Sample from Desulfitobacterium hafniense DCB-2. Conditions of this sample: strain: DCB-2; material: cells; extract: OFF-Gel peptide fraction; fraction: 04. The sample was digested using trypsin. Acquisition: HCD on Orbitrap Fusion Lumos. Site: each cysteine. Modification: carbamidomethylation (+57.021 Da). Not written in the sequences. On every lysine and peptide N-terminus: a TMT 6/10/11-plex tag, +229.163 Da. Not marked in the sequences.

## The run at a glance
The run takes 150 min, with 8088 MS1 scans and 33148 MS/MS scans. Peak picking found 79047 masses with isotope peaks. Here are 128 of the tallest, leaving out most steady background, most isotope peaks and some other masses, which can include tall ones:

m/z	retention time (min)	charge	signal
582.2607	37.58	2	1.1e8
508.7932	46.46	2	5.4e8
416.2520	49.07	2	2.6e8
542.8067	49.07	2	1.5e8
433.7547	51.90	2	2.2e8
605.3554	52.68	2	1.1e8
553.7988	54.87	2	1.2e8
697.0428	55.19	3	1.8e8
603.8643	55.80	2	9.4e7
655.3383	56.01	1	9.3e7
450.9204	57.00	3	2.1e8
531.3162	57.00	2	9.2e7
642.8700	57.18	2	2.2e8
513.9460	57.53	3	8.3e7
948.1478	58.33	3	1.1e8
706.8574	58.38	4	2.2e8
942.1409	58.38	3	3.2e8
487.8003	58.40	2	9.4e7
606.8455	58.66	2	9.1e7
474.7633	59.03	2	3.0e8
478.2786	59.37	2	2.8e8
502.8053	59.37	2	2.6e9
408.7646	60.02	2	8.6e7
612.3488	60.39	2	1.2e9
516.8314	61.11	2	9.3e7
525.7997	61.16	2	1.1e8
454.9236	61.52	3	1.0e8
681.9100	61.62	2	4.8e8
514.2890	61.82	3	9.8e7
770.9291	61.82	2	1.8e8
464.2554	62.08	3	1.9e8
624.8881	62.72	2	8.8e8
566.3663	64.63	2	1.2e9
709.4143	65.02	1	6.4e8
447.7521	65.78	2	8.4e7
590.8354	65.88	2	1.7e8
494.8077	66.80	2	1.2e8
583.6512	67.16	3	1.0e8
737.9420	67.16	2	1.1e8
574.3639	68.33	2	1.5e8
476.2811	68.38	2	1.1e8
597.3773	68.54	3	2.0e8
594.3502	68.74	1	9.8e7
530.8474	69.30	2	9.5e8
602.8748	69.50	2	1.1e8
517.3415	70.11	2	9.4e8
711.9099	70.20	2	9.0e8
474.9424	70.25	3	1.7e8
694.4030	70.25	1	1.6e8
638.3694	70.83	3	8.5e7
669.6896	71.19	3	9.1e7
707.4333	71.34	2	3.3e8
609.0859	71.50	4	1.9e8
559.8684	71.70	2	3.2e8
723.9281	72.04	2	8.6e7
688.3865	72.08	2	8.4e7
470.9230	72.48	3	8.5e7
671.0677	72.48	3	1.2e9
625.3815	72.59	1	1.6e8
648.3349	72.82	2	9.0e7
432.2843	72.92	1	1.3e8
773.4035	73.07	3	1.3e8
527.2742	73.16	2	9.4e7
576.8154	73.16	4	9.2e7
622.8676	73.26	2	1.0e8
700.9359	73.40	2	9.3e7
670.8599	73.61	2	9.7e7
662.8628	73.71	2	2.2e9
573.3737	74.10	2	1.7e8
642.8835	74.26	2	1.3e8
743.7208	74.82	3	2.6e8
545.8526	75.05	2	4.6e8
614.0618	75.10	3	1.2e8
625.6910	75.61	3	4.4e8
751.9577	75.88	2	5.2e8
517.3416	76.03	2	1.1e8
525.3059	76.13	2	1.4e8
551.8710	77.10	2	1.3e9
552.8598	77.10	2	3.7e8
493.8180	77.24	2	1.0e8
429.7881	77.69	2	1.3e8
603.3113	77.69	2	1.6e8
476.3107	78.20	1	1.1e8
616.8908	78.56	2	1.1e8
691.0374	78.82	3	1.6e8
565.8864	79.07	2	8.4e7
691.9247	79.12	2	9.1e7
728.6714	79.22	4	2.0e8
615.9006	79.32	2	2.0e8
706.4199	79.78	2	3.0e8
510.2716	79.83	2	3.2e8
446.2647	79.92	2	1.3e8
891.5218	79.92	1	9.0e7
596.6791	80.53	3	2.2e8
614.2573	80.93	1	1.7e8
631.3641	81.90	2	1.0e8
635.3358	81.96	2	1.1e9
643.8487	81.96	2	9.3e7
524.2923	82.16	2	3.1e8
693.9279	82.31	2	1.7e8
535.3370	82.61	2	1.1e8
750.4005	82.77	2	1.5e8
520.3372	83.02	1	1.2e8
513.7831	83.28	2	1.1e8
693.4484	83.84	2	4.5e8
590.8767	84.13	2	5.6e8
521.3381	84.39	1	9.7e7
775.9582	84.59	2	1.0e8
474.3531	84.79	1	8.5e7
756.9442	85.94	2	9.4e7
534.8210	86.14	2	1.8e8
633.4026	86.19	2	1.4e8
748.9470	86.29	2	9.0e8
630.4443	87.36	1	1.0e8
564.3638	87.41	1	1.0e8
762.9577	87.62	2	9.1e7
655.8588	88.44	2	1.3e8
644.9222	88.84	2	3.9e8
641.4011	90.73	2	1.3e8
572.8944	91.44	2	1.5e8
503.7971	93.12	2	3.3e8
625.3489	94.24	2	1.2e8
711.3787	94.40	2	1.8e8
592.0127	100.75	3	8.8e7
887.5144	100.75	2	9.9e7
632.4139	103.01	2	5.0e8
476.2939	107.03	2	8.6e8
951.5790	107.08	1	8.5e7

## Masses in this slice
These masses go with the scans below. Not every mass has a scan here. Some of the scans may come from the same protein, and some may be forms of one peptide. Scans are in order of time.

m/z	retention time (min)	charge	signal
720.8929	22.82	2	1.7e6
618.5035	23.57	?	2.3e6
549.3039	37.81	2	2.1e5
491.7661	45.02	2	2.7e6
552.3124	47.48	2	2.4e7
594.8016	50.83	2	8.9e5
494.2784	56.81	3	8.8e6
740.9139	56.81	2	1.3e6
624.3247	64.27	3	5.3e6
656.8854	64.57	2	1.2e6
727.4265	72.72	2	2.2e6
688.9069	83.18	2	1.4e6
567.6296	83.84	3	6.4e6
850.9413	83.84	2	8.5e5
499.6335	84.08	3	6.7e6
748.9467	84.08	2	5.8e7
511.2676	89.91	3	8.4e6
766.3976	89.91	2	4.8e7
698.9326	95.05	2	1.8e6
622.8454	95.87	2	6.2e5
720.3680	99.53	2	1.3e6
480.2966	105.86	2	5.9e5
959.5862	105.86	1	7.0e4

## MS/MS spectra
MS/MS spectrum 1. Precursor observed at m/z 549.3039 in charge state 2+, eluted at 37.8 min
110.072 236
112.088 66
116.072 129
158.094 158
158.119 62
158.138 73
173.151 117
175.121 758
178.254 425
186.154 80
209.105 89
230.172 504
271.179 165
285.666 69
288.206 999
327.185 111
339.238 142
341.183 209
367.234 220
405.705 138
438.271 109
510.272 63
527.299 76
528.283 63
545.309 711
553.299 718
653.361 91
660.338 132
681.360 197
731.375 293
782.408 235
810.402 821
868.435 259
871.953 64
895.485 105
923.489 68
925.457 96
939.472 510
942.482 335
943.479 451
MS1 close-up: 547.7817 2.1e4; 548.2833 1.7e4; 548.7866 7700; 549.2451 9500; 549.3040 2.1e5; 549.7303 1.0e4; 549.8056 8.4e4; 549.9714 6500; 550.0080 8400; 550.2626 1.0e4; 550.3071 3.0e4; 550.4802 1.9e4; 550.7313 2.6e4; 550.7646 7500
Assignments: 175.121 is y1 +R, 288.206 is y2 +I, 545.309 is y4 +QQ[Deamidated], 660.338 is y5 +D, 731.375 is y6 +A, 367.234 is b1 +H, 438.271 is b2 +A, 553.299 is b3 +D, 681.360 is b4 +Q, 341.183 is b4²⁺, 810.402 is b5 +Q[Deamidated], 405.705 is b5²⁺, 923.489 is b6 +I, 158.094 is y1-NH3, 271.179 is y2-NH3, 527.299 is y4-H2O, 528.283 is y4-NH3, 339.238 is a1, 653.361 is a4, 782.408 is a5, 110.072 is imm H, 112.088 is imm R-NH3, 230.172 is intact tag
Peptide call: HADQQ[Deamidated]IR
Assignment confidence: confident, 99%
Other candidates: -
From: Large ribosomal subunit protein uL1 (rplA, B8G1V1)

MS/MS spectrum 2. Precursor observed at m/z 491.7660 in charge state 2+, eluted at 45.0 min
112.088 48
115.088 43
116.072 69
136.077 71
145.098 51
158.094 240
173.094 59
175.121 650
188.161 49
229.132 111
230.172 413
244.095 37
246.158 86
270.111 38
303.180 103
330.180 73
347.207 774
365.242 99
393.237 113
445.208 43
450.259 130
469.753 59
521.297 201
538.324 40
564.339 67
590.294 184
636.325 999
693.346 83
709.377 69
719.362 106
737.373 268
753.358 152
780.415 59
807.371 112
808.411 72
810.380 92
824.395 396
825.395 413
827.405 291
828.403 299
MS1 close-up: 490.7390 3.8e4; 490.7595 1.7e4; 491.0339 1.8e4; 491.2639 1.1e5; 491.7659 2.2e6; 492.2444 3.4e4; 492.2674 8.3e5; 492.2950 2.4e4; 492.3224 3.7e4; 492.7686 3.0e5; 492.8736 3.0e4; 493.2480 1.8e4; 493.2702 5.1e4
Assignments: 175.121 is y1 +R, 246.158 is y2 +A, 347.207 is y3 +T, 590.294 is y6 +GAD, 393.237 is b1 +Y, 450.259 is b2 +G, 521.297 is b3 +A, 636.325 is b4 +D, 737.373 is b5 +T, 808.411 is b6 +A, 158.094 is y1-NH3, 229.132 is y2-NH3, 330.180 is y3-NH3, 445.208 is y4-NH3, 719.362 is b5-H2O, 365.242 is a1, 709.377 is a5, 780.415 is a6, 145.098 is int. TA-CO, 173.094 is int. TA, 244.095 is int. GAD, 112.088 is imm R-NH3, 136.077 is imm Y, 230.172 is intact tag
Peptide call: YGADTAR
Assignment confidence: confident, 99%
Other candidates: -
From: Leucine--tRNA ligase (leuS, B8FUR3)

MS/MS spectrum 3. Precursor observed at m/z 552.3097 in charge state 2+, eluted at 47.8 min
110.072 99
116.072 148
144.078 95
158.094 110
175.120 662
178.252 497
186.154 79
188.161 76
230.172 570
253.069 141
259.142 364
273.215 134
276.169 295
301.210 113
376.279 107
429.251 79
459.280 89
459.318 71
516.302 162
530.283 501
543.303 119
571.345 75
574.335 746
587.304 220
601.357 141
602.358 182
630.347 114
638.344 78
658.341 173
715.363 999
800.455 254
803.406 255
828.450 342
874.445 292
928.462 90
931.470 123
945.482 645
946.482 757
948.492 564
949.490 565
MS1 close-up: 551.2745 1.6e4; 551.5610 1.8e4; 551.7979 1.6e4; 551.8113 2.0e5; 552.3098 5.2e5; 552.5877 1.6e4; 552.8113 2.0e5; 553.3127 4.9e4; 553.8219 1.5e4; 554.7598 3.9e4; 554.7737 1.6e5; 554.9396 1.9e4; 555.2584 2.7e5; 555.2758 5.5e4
Assignments: 175.120 is y1 +R, 276.169 is y2 +T, 574.335 is y6, 803.406 is y9 +GGD, 301.210 is b1 +A, 530.283 is b4 +GGD, 587.304 is b5 +G, 658.341 is b6 +A, 715.363 is b7 +G, 828.450 is b8 +I, 158.094 is y1-NH3, 259.142 is y2-NH3, 429.251 is y4-NH3, 273.215 is a1, 630.347 is a6, 800.455 is a8, 543.303 is p-H2O²⁺, 230.172 is intact tag
Peptide call: AGGDGAGITR
Assignment confidence: confident, 99%
Other candidates: -
From: FAD-dependent protein C-terminal domain-containing protein (Dhaf_1155, B8G0Z9)

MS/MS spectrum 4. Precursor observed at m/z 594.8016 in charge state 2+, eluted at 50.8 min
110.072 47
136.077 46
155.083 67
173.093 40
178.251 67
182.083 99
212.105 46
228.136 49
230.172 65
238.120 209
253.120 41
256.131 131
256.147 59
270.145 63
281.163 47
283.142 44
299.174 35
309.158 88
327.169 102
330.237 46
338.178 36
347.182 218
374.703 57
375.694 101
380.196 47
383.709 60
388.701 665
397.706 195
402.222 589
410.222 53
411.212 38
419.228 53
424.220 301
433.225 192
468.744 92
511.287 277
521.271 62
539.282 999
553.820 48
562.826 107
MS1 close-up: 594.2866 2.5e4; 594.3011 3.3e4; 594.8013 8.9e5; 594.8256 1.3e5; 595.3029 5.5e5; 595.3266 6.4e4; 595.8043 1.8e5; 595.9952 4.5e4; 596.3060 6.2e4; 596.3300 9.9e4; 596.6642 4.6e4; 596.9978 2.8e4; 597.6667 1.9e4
Assignments: 182.083 is y1 +Y, 253.120 is y2 +A, 402.222 is b2 +GD, 539.282 is b3 +H, 347.182 is b5²⁺ +PG, 397.706 is b6²⁺ +T, 433.225 is b7²⁺ +A, 468.744 is b8²⁺ +A, 521.271 is b3-H2O, 338.178 is b5-H2O²⁺, 388.701 is b6-H2O²⁺, 424.220 is b7-H2O²⁺, 511.287 is a3, 155.083 is int. PG, 173.093 is int. TA, 238.120 is int. PGT-H2O, 256.131 is int. PGT, 327.169 is int. PGTA, 110.072 is imm H, 136.077 is imm Y, 230.172 is intact tag
Peptide call: GDHPGTAAAY
Assignment confidence: confident, 99%
Other candidates: -
From: aminodeoxychorismate synthase (Dhaf_4443, B8FVP6)

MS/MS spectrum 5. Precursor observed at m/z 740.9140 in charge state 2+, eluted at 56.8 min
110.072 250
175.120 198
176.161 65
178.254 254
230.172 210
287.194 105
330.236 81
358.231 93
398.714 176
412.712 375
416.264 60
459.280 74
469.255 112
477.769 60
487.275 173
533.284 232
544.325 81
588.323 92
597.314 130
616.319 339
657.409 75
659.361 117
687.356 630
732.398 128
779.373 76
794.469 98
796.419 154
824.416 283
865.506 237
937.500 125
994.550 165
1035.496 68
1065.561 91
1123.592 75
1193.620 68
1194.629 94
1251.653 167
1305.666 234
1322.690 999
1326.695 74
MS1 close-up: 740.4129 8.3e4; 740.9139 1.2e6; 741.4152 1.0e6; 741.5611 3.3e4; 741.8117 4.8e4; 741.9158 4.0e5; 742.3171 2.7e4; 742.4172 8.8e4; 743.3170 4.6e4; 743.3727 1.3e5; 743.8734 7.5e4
Assignments: 175.120 is y1 +R, 416.264 is y3 +QI, 544.325 is y4 +Q, 657.409 is y5 +L, 794.469 is y6 +H, 865.506 is y7 +A, 994.550 is y8 +E, 1123.592 is y9 +E, 1194.629 is y10 +A, 287.194 is b1 +G, 358.231 is b2 +A, 487.275 is b3 +E, 616.319 is b4 +E, 687.356 is b5 +A, 824.416 is b6 +H, 412.712 is b6²⁺, 937.500 is b7 +L, 469.255 is b7²⁺, 1065.561 is b8 +Q, 533.284 is b8²⁺, 1193.620 is b9 +Q, 597.314 is b9²⁺, 330.236 is a2, 459.280 is a3, 588.323 is a4, 659.361 is a5, 796.419 is a6, 732.398 is p-NH3²⁺, 110.072 is imm H, 230.172 is intact tag
Peptide call: GAEEAHLQQIR
Assignment confidence: confident, 99%
Other candidates: -
From: YlqD protein (Dhaf_0715, B8FVZ3)

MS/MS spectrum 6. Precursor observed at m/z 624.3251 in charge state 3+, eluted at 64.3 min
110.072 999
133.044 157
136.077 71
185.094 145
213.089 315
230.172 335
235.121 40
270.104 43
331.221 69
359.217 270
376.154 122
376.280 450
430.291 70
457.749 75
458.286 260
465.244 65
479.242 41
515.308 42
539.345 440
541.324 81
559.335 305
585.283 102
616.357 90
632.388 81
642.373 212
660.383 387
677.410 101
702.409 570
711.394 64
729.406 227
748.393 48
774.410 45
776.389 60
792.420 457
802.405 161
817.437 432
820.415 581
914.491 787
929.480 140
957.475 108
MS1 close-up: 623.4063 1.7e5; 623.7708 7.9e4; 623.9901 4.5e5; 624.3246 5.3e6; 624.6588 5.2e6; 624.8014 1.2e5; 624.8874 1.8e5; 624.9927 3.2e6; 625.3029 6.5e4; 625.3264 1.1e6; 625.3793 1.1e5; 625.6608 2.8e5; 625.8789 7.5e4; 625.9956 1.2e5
Assignments: 376.280 is y1 +K, 539.345 is y2 +Y, 702.409 is y3 +Y, 817.437 is y4 +D, 914.491 is y5 +P, 457.749 is y5²⁺, 359.217 is b1 +E, 458.286 is b2 +V, 559.335 is b3 +T, 660.383 is b4 +T, 820.415 is b5 +C, 957.475 is b6 +H, 479.242 is b6²⁺, 585.283 is b8²⁺ +PD, 541.324 is b3-H2O, 642.373 is b4-H2O, 802.405 is b5-H2O, 331.221 is a1, 430.291 is a2, 632.388 is a4, 792.420 is a5, 929.480 is a6, 185.094 is int. PD-CO, 213.089 is int. PD, 235.121 is int. HP, 376.154 is int. PDY, 110.072 is imm H, 133.044 is imm C(cam), 136.077 is imm Y, 230.172 is intact tag
Peptide call: EVTTCHPDYYK
Assignment confidence: confident, 99%
Other candidates: -
From: Leucine--tRNA ligase (leuS, B8FUR3)

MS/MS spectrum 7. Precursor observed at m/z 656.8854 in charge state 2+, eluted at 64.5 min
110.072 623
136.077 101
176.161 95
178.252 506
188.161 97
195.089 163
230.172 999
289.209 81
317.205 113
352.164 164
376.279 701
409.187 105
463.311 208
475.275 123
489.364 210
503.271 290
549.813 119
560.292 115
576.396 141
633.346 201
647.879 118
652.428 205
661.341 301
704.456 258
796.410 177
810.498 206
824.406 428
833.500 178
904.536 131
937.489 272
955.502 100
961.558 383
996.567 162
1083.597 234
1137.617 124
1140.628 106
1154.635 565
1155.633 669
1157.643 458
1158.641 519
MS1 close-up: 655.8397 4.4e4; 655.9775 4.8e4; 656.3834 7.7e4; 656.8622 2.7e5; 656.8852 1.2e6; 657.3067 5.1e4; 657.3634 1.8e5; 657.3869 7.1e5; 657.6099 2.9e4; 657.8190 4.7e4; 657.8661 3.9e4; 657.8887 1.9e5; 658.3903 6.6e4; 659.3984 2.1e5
Assignments: 376.279 is y1 +K, 489.364 is y2 +I, 652.428 is y3 +Y, 810.498 is y5 +GT, 996.567 is y7 +GE, 317.205 is b1 +S, 503.271 is b3 +GE, 560.292 is b4 +G, 661.341 is b5 +T, 824.406 is b6 +Y, 937.489 is b7 +I, 289.209 is a1, 475.275 is a3, 633.346 is a5, 796.410 is a6, 647.879 is p-H2O²⁺, 136.077 is imm Y, 230.172 is intact tag
Peptide call: SGEGTYIK
Assignment confidence: confident, 99%
Other candidates: -
From: GntR domain protein (Dhaf_3405, B8FPJ1)

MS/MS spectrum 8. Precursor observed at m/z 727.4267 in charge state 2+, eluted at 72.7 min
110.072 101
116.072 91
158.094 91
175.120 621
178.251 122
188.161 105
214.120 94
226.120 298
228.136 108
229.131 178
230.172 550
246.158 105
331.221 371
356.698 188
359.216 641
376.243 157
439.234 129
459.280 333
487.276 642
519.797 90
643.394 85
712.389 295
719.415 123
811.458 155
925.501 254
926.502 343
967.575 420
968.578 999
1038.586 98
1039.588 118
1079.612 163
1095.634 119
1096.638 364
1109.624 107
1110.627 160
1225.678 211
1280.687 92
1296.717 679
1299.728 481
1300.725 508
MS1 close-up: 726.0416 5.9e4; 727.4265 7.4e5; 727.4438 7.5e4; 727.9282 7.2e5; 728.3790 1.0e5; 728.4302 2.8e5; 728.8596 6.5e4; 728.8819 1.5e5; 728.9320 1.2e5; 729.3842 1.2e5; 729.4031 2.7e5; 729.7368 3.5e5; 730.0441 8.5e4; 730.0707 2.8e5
Assignments: 175.120 is y1 +R, 246.158 is y2 +A, 643.394 is y6, 967.575 is y9 +PQV, 1095.634 is y10 +Q, 359.216 is b1 +E, 487.276 is b2 +Q, 712.389 is b4 +PQ, 811.458 is b5 +V, 925.501 is b6 +N, 1038.586 is b7 +L, 1109.624 is b8 +A, 158.094 is y1-NH3, 229.131 is y2-NH3, 331.221 is a1, 459.280 is a2, 214.120 is int. VN, 226.120 is int. QP, 228.136 is int. QV, 439.234 is int. PQVN, 230.172 is intact tag, 1039.588 is b7 iso1
Peptide call: EQPQVNLAVAR
Assignment confidence: confident, 99%
Other candidates: -
From: Leucine--tRNA ligase (leuS, B8FUR3)

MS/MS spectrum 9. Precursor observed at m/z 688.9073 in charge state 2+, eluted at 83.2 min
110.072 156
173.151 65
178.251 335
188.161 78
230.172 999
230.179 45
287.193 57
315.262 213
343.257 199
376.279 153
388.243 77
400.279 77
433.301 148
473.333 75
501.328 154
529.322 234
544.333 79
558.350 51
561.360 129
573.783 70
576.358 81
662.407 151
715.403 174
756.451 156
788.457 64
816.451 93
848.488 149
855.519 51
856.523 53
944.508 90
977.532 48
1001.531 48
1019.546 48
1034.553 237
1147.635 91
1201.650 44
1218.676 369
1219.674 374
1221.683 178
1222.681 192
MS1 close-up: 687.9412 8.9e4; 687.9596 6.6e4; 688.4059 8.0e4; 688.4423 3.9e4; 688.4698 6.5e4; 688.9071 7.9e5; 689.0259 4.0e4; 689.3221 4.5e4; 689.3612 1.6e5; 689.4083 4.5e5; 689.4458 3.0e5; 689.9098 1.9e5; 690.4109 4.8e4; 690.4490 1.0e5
Assignments: 376.279 is y1 +K, 433.301 is y2 +G, 561.360 is y3 +Q, 662.407 is y4 +T, 848.488 is y5 +W, 977.532 is y6 +E, 1034.553 is y7 +G, 343.257 is b1 +L, 400.279 is b2 +G, 529.322 is b3 +E, 715.403 is b4 +W, 816.451 is b5 +T, 944.508 is b6 +Q, 1001.531 is b7 +G, 544.333 is y3-NH3, 315.262 is a1, 501.328 is a3, 788.457 is a5, 230.172 is intact tag
Peptide call: LGEWTQGK
Assignment confidence: confident, 99%
Other candidates: -
From: Leucine--tRNA ligase (leuS, B8FUR3)

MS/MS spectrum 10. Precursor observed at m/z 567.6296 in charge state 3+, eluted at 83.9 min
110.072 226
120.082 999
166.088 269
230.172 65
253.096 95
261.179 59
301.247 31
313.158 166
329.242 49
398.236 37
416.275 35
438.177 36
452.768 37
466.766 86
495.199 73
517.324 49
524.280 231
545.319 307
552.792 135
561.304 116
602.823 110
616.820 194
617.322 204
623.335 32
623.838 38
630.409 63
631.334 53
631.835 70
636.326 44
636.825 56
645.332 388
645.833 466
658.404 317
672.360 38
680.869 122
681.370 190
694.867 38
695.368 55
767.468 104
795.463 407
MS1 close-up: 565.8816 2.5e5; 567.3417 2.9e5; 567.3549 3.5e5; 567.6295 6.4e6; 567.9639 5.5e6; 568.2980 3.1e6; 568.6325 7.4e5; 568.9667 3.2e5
Assignments: 166.088 is y1 +F, 313.158 is y2 +F, 329.242 is b1 +V, 416.275 is b2 +S, 545.319 is b3 +E, 658.404 is b4 +I, 795.463 is b5 +H, 398.236 is b5²⁺, 466.766 is b6²⁺ +H, 524.280 is b7²⁺ +D, 552.792 is b8²⁺ +G, 616.820 is b9²⁺ +Q, 645.332 is b10²⁺ +G, 694.867 is b11²⁺ +V, 636.326 is b10-H2O²⁺, 636.825 is b10-NH3²⁺, 301.247 is a1, 517.324 is a3, 630.409 is a4, 767.468 is a5, 253.096 is int. HD, 438.177 is int. HDGQ, 110.072 is imm H, 120.082 is imm F, 230.172 is intact tag, 617.322 is b9²⁺ iso1, 645.833 is b10²⁺ iso1, 695.368 is b11²⁺ iso1
Peptide call: VSEIHHDGQGVFF
Assignment confidence: confident, 99%
Other candidates: -
From: aminodeoxychorismate synthase (Dhaf_4443, B8FVP6)

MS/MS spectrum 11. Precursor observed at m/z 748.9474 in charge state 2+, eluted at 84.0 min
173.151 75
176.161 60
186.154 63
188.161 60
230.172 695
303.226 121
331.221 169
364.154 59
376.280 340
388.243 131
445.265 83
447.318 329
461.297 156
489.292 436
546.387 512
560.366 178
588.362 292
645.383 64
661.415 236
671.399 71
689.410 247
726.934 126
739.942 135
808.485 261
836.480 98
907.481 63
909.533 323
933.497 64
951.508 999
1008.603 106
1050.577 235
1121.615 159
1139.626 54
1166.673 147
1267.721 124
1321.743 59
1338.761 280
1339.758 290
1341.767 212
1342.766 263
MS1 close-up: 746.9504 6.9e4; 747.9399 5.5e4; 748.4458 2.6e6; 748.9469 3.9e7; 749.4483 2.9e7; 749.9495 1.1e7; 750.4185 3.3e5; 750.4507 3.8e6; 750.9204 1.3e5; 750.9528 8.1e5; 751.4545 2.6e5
Assignments: 376.280 is y1 +K, 447.318 is y2 +A, 546.387 is y3 +V, 661.415 is y4 +D, 808.485 is y5 +F, 909.533 is y6 +T, 1008.603 is y7 +V, 1166.673 is y9 +GT, 331.221 is b1 +T, 388.243 is b2 +G, 489.292 is b3 +T, 588.362 is b4 +V, 689.410 is b5 +T, 836.480 is b6 +F, 951.508 is b7 +D, 1050.577 is b8 +V, 1121.615 is b9 +A, 671.399 is b5-H2O, 933.497 is b7-H2O, 303.226 is a1, 461.297 is a3, 560.366 is a4, 739.942 is p-H2O²⁺, 364.154 is int. TFD, 230.172 is intact tag
Peptide call: TGTVTFDVAK
Assignment confidence: confident, 99%
Other candidates: -
From: Large ribosomal subunit protein uL1 (rplA, B8G1V1)

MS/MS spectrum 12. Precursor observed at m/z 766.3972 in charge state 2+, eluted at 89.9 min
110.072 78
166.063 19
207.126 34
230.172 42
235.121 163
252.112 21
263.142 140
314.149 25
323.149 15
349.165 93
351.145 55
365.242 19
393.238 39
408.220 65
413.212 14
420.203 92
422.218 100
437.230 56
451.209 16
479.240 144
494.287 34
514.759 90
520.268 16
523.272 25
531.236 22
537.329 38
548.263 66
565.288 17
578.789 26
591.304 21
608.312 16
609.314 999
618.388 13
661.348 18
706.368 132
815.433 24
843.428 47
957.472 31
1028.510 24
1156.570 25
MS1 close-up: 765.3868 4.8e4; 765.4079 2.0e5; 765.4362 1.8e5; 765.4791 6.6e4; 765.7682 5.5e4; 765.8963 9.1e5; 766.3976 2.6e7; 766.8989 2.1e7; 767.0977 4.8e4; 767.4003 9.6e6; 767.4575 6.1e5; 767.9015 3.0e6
Assignments: 263.142 is y2 +PF, 393.238 is b1 +Y, 494.287 is b2 +T, 609.314 is b3 +D, 706.368 is b4 +P, 843.428 is b5 +H, 422.218 is b5²⁺, 957.472 is b6 +N, 479.240 is b6²⁺, 1028.510 is b7 +A, 514.759 is b7²⁺, 1156.570 is b8 +Q, 578.789 is b8²⁺, 591.304 is b3-H2O, 413.212 is b5-H2O²⁺, 365.242 is a1, 815.433 is a5, 207.126 is int. PH-CO, 235.121 is int. PH, 252.112 is int. HN, 314.149 is int. NAQ, 323.149 is int. HNA, 349.165 is int. PHN, 420.203 is int. PHNA, 451.209 is int. HNAQ, 548.263 is int. PHNAQ, 661.348 is int. PHNAQL, 110.072 is imm H, 230.172 is intact tag
Peptide call: YTDPHNAQLPF
Assignment confidence: confident, 99%
Other candidates: -
From: Leucine--tRNA ligase (leuS, B8FUR3)

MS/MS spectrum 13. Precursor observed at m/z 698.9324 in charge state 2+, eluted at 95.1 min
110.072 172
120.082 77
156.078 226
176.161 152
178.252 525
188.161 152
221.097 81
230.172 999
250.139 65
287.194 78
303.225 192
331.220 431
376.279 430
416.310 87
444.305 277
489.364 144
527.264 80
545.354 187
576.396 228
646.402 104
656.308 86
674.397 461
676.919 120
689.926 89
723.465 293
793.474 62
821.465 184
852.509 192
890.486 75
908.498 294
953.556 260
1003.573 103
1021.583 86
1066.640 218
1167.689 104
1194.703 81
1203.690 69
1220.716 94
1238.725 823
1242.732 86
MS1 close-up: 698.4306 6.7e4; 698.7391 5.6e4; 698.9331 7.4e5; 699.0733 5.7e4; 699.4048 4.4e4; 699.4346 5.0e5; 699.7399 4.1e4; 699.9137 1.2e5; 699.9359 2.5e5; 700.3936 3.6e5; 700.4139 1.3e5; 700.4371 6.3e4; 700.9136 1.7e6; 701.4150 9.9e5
Assignments: 376.279 is y1 +K, 489.364 is y2 +L, 576.396 is y3 +S, 723.465 is y4 +F, 852.509 is y5 +E, 953.556 is y6 +T, 1066.640 is y7 +L, 331.220 is b1 +T, 444.305 is b2 +L, 545.354 is b3 +T, 674.397 is b4 +E, 821.465 is b5 +F, 908.498 is b6 +S, 1021.583 is b7 +L, 890.486 is b6-H2O, 1003.573 is b7-H2O, 303.225 is a1, 416.310 is a2, 646.402 is a4, 793.474 is a5, 689.926 is p-H2O²⁺, 120.082 is imm F, 230.172 is intact tag
Peptide call: TLTEFSLK
Assignment confidence: confident, 99%
Other candidates: -
From: YlqD protein (Dhaf_0715, B8FVZ3)

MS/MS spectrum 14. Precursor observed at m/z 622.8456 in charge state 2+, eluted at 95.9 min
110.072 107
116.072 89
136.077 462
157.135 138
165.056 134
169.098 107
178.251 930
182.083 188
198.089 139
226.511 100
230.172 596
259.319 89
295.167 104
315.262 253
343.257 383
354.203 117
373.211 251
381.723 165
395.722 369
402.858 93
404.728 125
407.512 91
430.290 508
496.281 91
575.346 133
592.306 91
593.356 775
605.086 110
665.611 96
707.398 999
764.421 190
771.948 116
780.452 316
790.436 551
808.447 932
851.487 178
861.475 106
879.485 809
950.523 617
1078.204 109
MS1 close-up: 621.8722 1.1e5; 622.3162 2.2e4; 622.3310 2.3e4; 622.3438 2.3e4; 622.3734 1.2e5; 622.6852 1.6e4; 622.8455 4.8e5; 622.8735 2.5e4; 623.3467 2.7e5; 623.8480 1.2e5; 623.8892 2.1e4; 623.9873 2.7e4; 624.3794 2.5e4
Assignments: 182.083 is y1 +Y, 295.167 is y2 +L, 343.257 is b1 +I, 430.290 is b2 +S, 593.356 is b3 +Y, 707.398 is b4 +N, 808.447 is b5 +T, 879.485 is b6 +A, 950.523 is b7 +A, 575.346 is b3-H2O, 790.436 is b5-H2O, 861.475 is b6-H2O, 315.262 is a1, 780.452 is a5, 851.487 is a6, 136.077 is imm Y, 230.172 is intact tag
Peptide call: ISYNTAALY
Assignment confidence: confident, 99%
Other candidates: -
From: Putative aminopeptidase (Dhaf_2391, B8FTI6)

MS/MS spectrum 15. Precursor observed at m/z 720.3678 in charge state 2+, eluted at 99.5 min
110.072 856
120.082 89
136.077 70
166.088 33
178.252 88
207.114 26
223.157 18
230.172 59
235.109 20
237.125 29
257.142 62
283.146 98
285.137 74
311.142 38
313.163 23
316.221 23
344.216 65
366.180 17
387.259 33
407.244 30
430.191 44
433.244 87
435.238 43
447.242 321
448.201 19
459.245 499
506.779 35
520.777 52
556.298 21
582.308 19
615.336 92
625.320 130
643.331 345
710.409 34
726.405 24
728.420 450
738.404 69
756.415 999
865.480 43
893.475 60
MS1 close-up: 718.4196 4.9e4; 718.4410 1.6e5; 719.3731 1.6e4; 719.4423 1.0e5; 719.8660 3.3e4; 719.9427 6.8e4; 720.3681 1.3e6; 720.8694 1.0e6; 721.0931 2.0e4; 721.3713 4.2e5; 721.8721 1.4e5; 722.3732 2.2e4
Assignments: 166.088 is y1 +F, 237.125 is y2 +A, 344.216 is b1 +N, 459.245 is b2 +D, 556.298 is b3 +P, 643.331 is b4 +S, 756.415 is b5 +L, 893.475 is b6 +H, 447.242 is b6²⁺, 520.777 is b7²⁺ +F, 625.320 is b4-H2O, 738.404 is b5-H2O, 316.221 is a1, 615.336 is a4, 728.420 is a5, 865.480 is a6, 207.114 is int. YA-CO, 235.109 is int. YA, 257.142 is int. HF-CO, 283.146 is int. FY-CO, 285.137 is int. HF, 311.142 is int. FY, 435.238 is int. PSLH, 448.201 is int. HFY, 582.308 is int. PSLHF, 110.072 is imm H, 120.082 is imm F, 136.077 is imm Y, 230.172 is intact tag
Peptide call: NDPSLHFYAF
Assignment confidence: confident, 99%
Other candidates: -
From: Putative transcriptional regulator (Dhaf_2591, B8FVA9)

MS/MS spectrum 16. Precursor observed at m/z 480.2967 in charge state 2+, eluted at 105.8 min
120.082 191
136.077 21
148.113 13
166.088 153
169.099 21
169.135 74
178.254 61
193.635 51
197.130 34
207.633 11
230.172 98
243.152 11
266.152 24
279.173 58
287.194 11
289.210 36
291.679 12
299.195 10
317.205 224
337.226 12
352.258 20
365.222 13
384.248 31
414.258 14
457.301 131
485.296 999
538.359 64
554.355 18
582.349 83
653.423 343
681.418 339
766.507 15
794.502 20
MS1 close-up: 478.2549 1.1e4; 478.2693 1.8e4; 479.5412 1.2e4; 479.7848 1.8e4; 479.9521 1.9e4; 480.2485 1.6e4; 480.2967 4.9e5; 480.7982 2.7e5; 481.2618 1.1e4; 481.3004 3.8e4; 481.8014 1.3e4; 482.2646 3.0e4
Assignments: 166.088 is y1 +F, 279.173 is y2 +L, 317.205 is b1 +S, 414.258 is b2 +P, 485.296 is b3 +A, 582.349 is b4 +P, 681.418 is b5 +V, 794.502 is b6 +L, 289.210 is a1, 457.301 is a3, 554.355 is a4, 653.423 is a5, 766.507 is a6, 169.099 is int. PA, 169.135 is int. PV-CO, 197.130 is int. PV, 266.152 is int. PAP, 365.222 is int. PAPV, 120.082 is imm F, 230.172 is intact tag
Peptide call: SPAPVLF
Assignment confidence: confident, 99%
Other candidates: -
From: S-layer domain protein (Dhaf_0491, B8FU09)

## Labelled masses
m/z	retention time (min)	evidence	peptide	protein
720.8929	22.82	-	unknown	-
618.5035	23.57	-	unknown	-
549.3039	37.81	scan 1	HADQQ[Deamidated]IR	rplA
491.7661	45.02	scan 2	YGADTAR	leuS
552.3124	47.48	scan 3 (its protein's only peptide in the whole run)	AGGDGAGITR	FAD-dependent protein C-terminal domain-containing protein (B8G0Z9) (rests on one peptide)
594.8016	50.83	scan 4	GDHPGTAAAY	aminodeoxychorismate synthase (B8FVP6)
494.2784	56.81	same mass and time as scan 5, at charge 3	GAEEAHLQQIR	YlqD protein (B8FVZ3)
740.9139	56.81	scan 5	GAEEAHLQQIR	YlqD protein (B8FVZ3)
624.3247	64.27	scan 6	EVTTCHPDYYK	leuS
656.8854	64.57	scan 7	SGEGTYIK	GntR domain protein (B8FPJ1)
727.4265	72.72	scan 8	EQPQVNLAVAR	leuS
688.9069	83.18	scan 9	LGEWTQGK	leuS
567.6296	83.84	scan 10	VSEIHHDGQGVFF	aminodeoxychorismate synthase (B8FVP6)
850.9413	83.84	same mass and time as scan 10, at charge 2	VSEIHHDGQGVFF	aminodeoxychorismate synthase (B8FVP6)
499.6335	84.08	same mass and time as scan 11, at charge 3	TGTVTFDVAK	rplA
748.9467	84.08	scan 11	TGTVTFDVAK	rplA
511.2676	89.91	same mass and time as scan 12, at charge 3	YTDPHNAQLPF	leuS
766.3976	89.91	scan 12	YTDPHNAQLPF	leuS
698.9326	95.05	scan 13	TLTEFSLK	YlqD protein (B8FVZ3)
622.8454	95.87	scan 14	ISYNTAALY	Putative aminopeptidase (B8FTI6)
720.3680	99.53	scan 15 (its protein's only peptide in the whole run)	NDPSLHFYAF	Putative transcriptional regulator (B8FVA9) (rests on one peptide)
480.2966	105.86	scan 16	SPAPVLF	S-layer domain protein (B8FU09)
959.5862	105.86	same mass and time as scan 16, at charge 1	SPAPVLF	S-layer domain protein (B8FU09)

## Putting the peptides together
- Scans 1 and 11: 2 peptides of Large ribosomal subunit protein uL1 (rplA, B8G1V1). These scans cover residues 54-60 and 142-151 of its 230 residues.
- Scans 2, 6, 8, 9 and 12: 5 peptides of Leucine--tRNA ligase (leuS, B8FUR3). These scans cover residues 124-134, 511-521, 601-607, 708-718 and 802-809 of its 827 residues.
- Scans 4 and 10: 2 peptides of aminodeoxychorismate synthase (Dhaf_4443, B8FVP6). These scans cover residues 104-116 and 404-413 of its 721 residues.
- Scans 5 and 13: 2 peptides of YlqD protein (Dhaf_0715, B8FVZ3). These scans cover residues 49-67 of its 136 residues.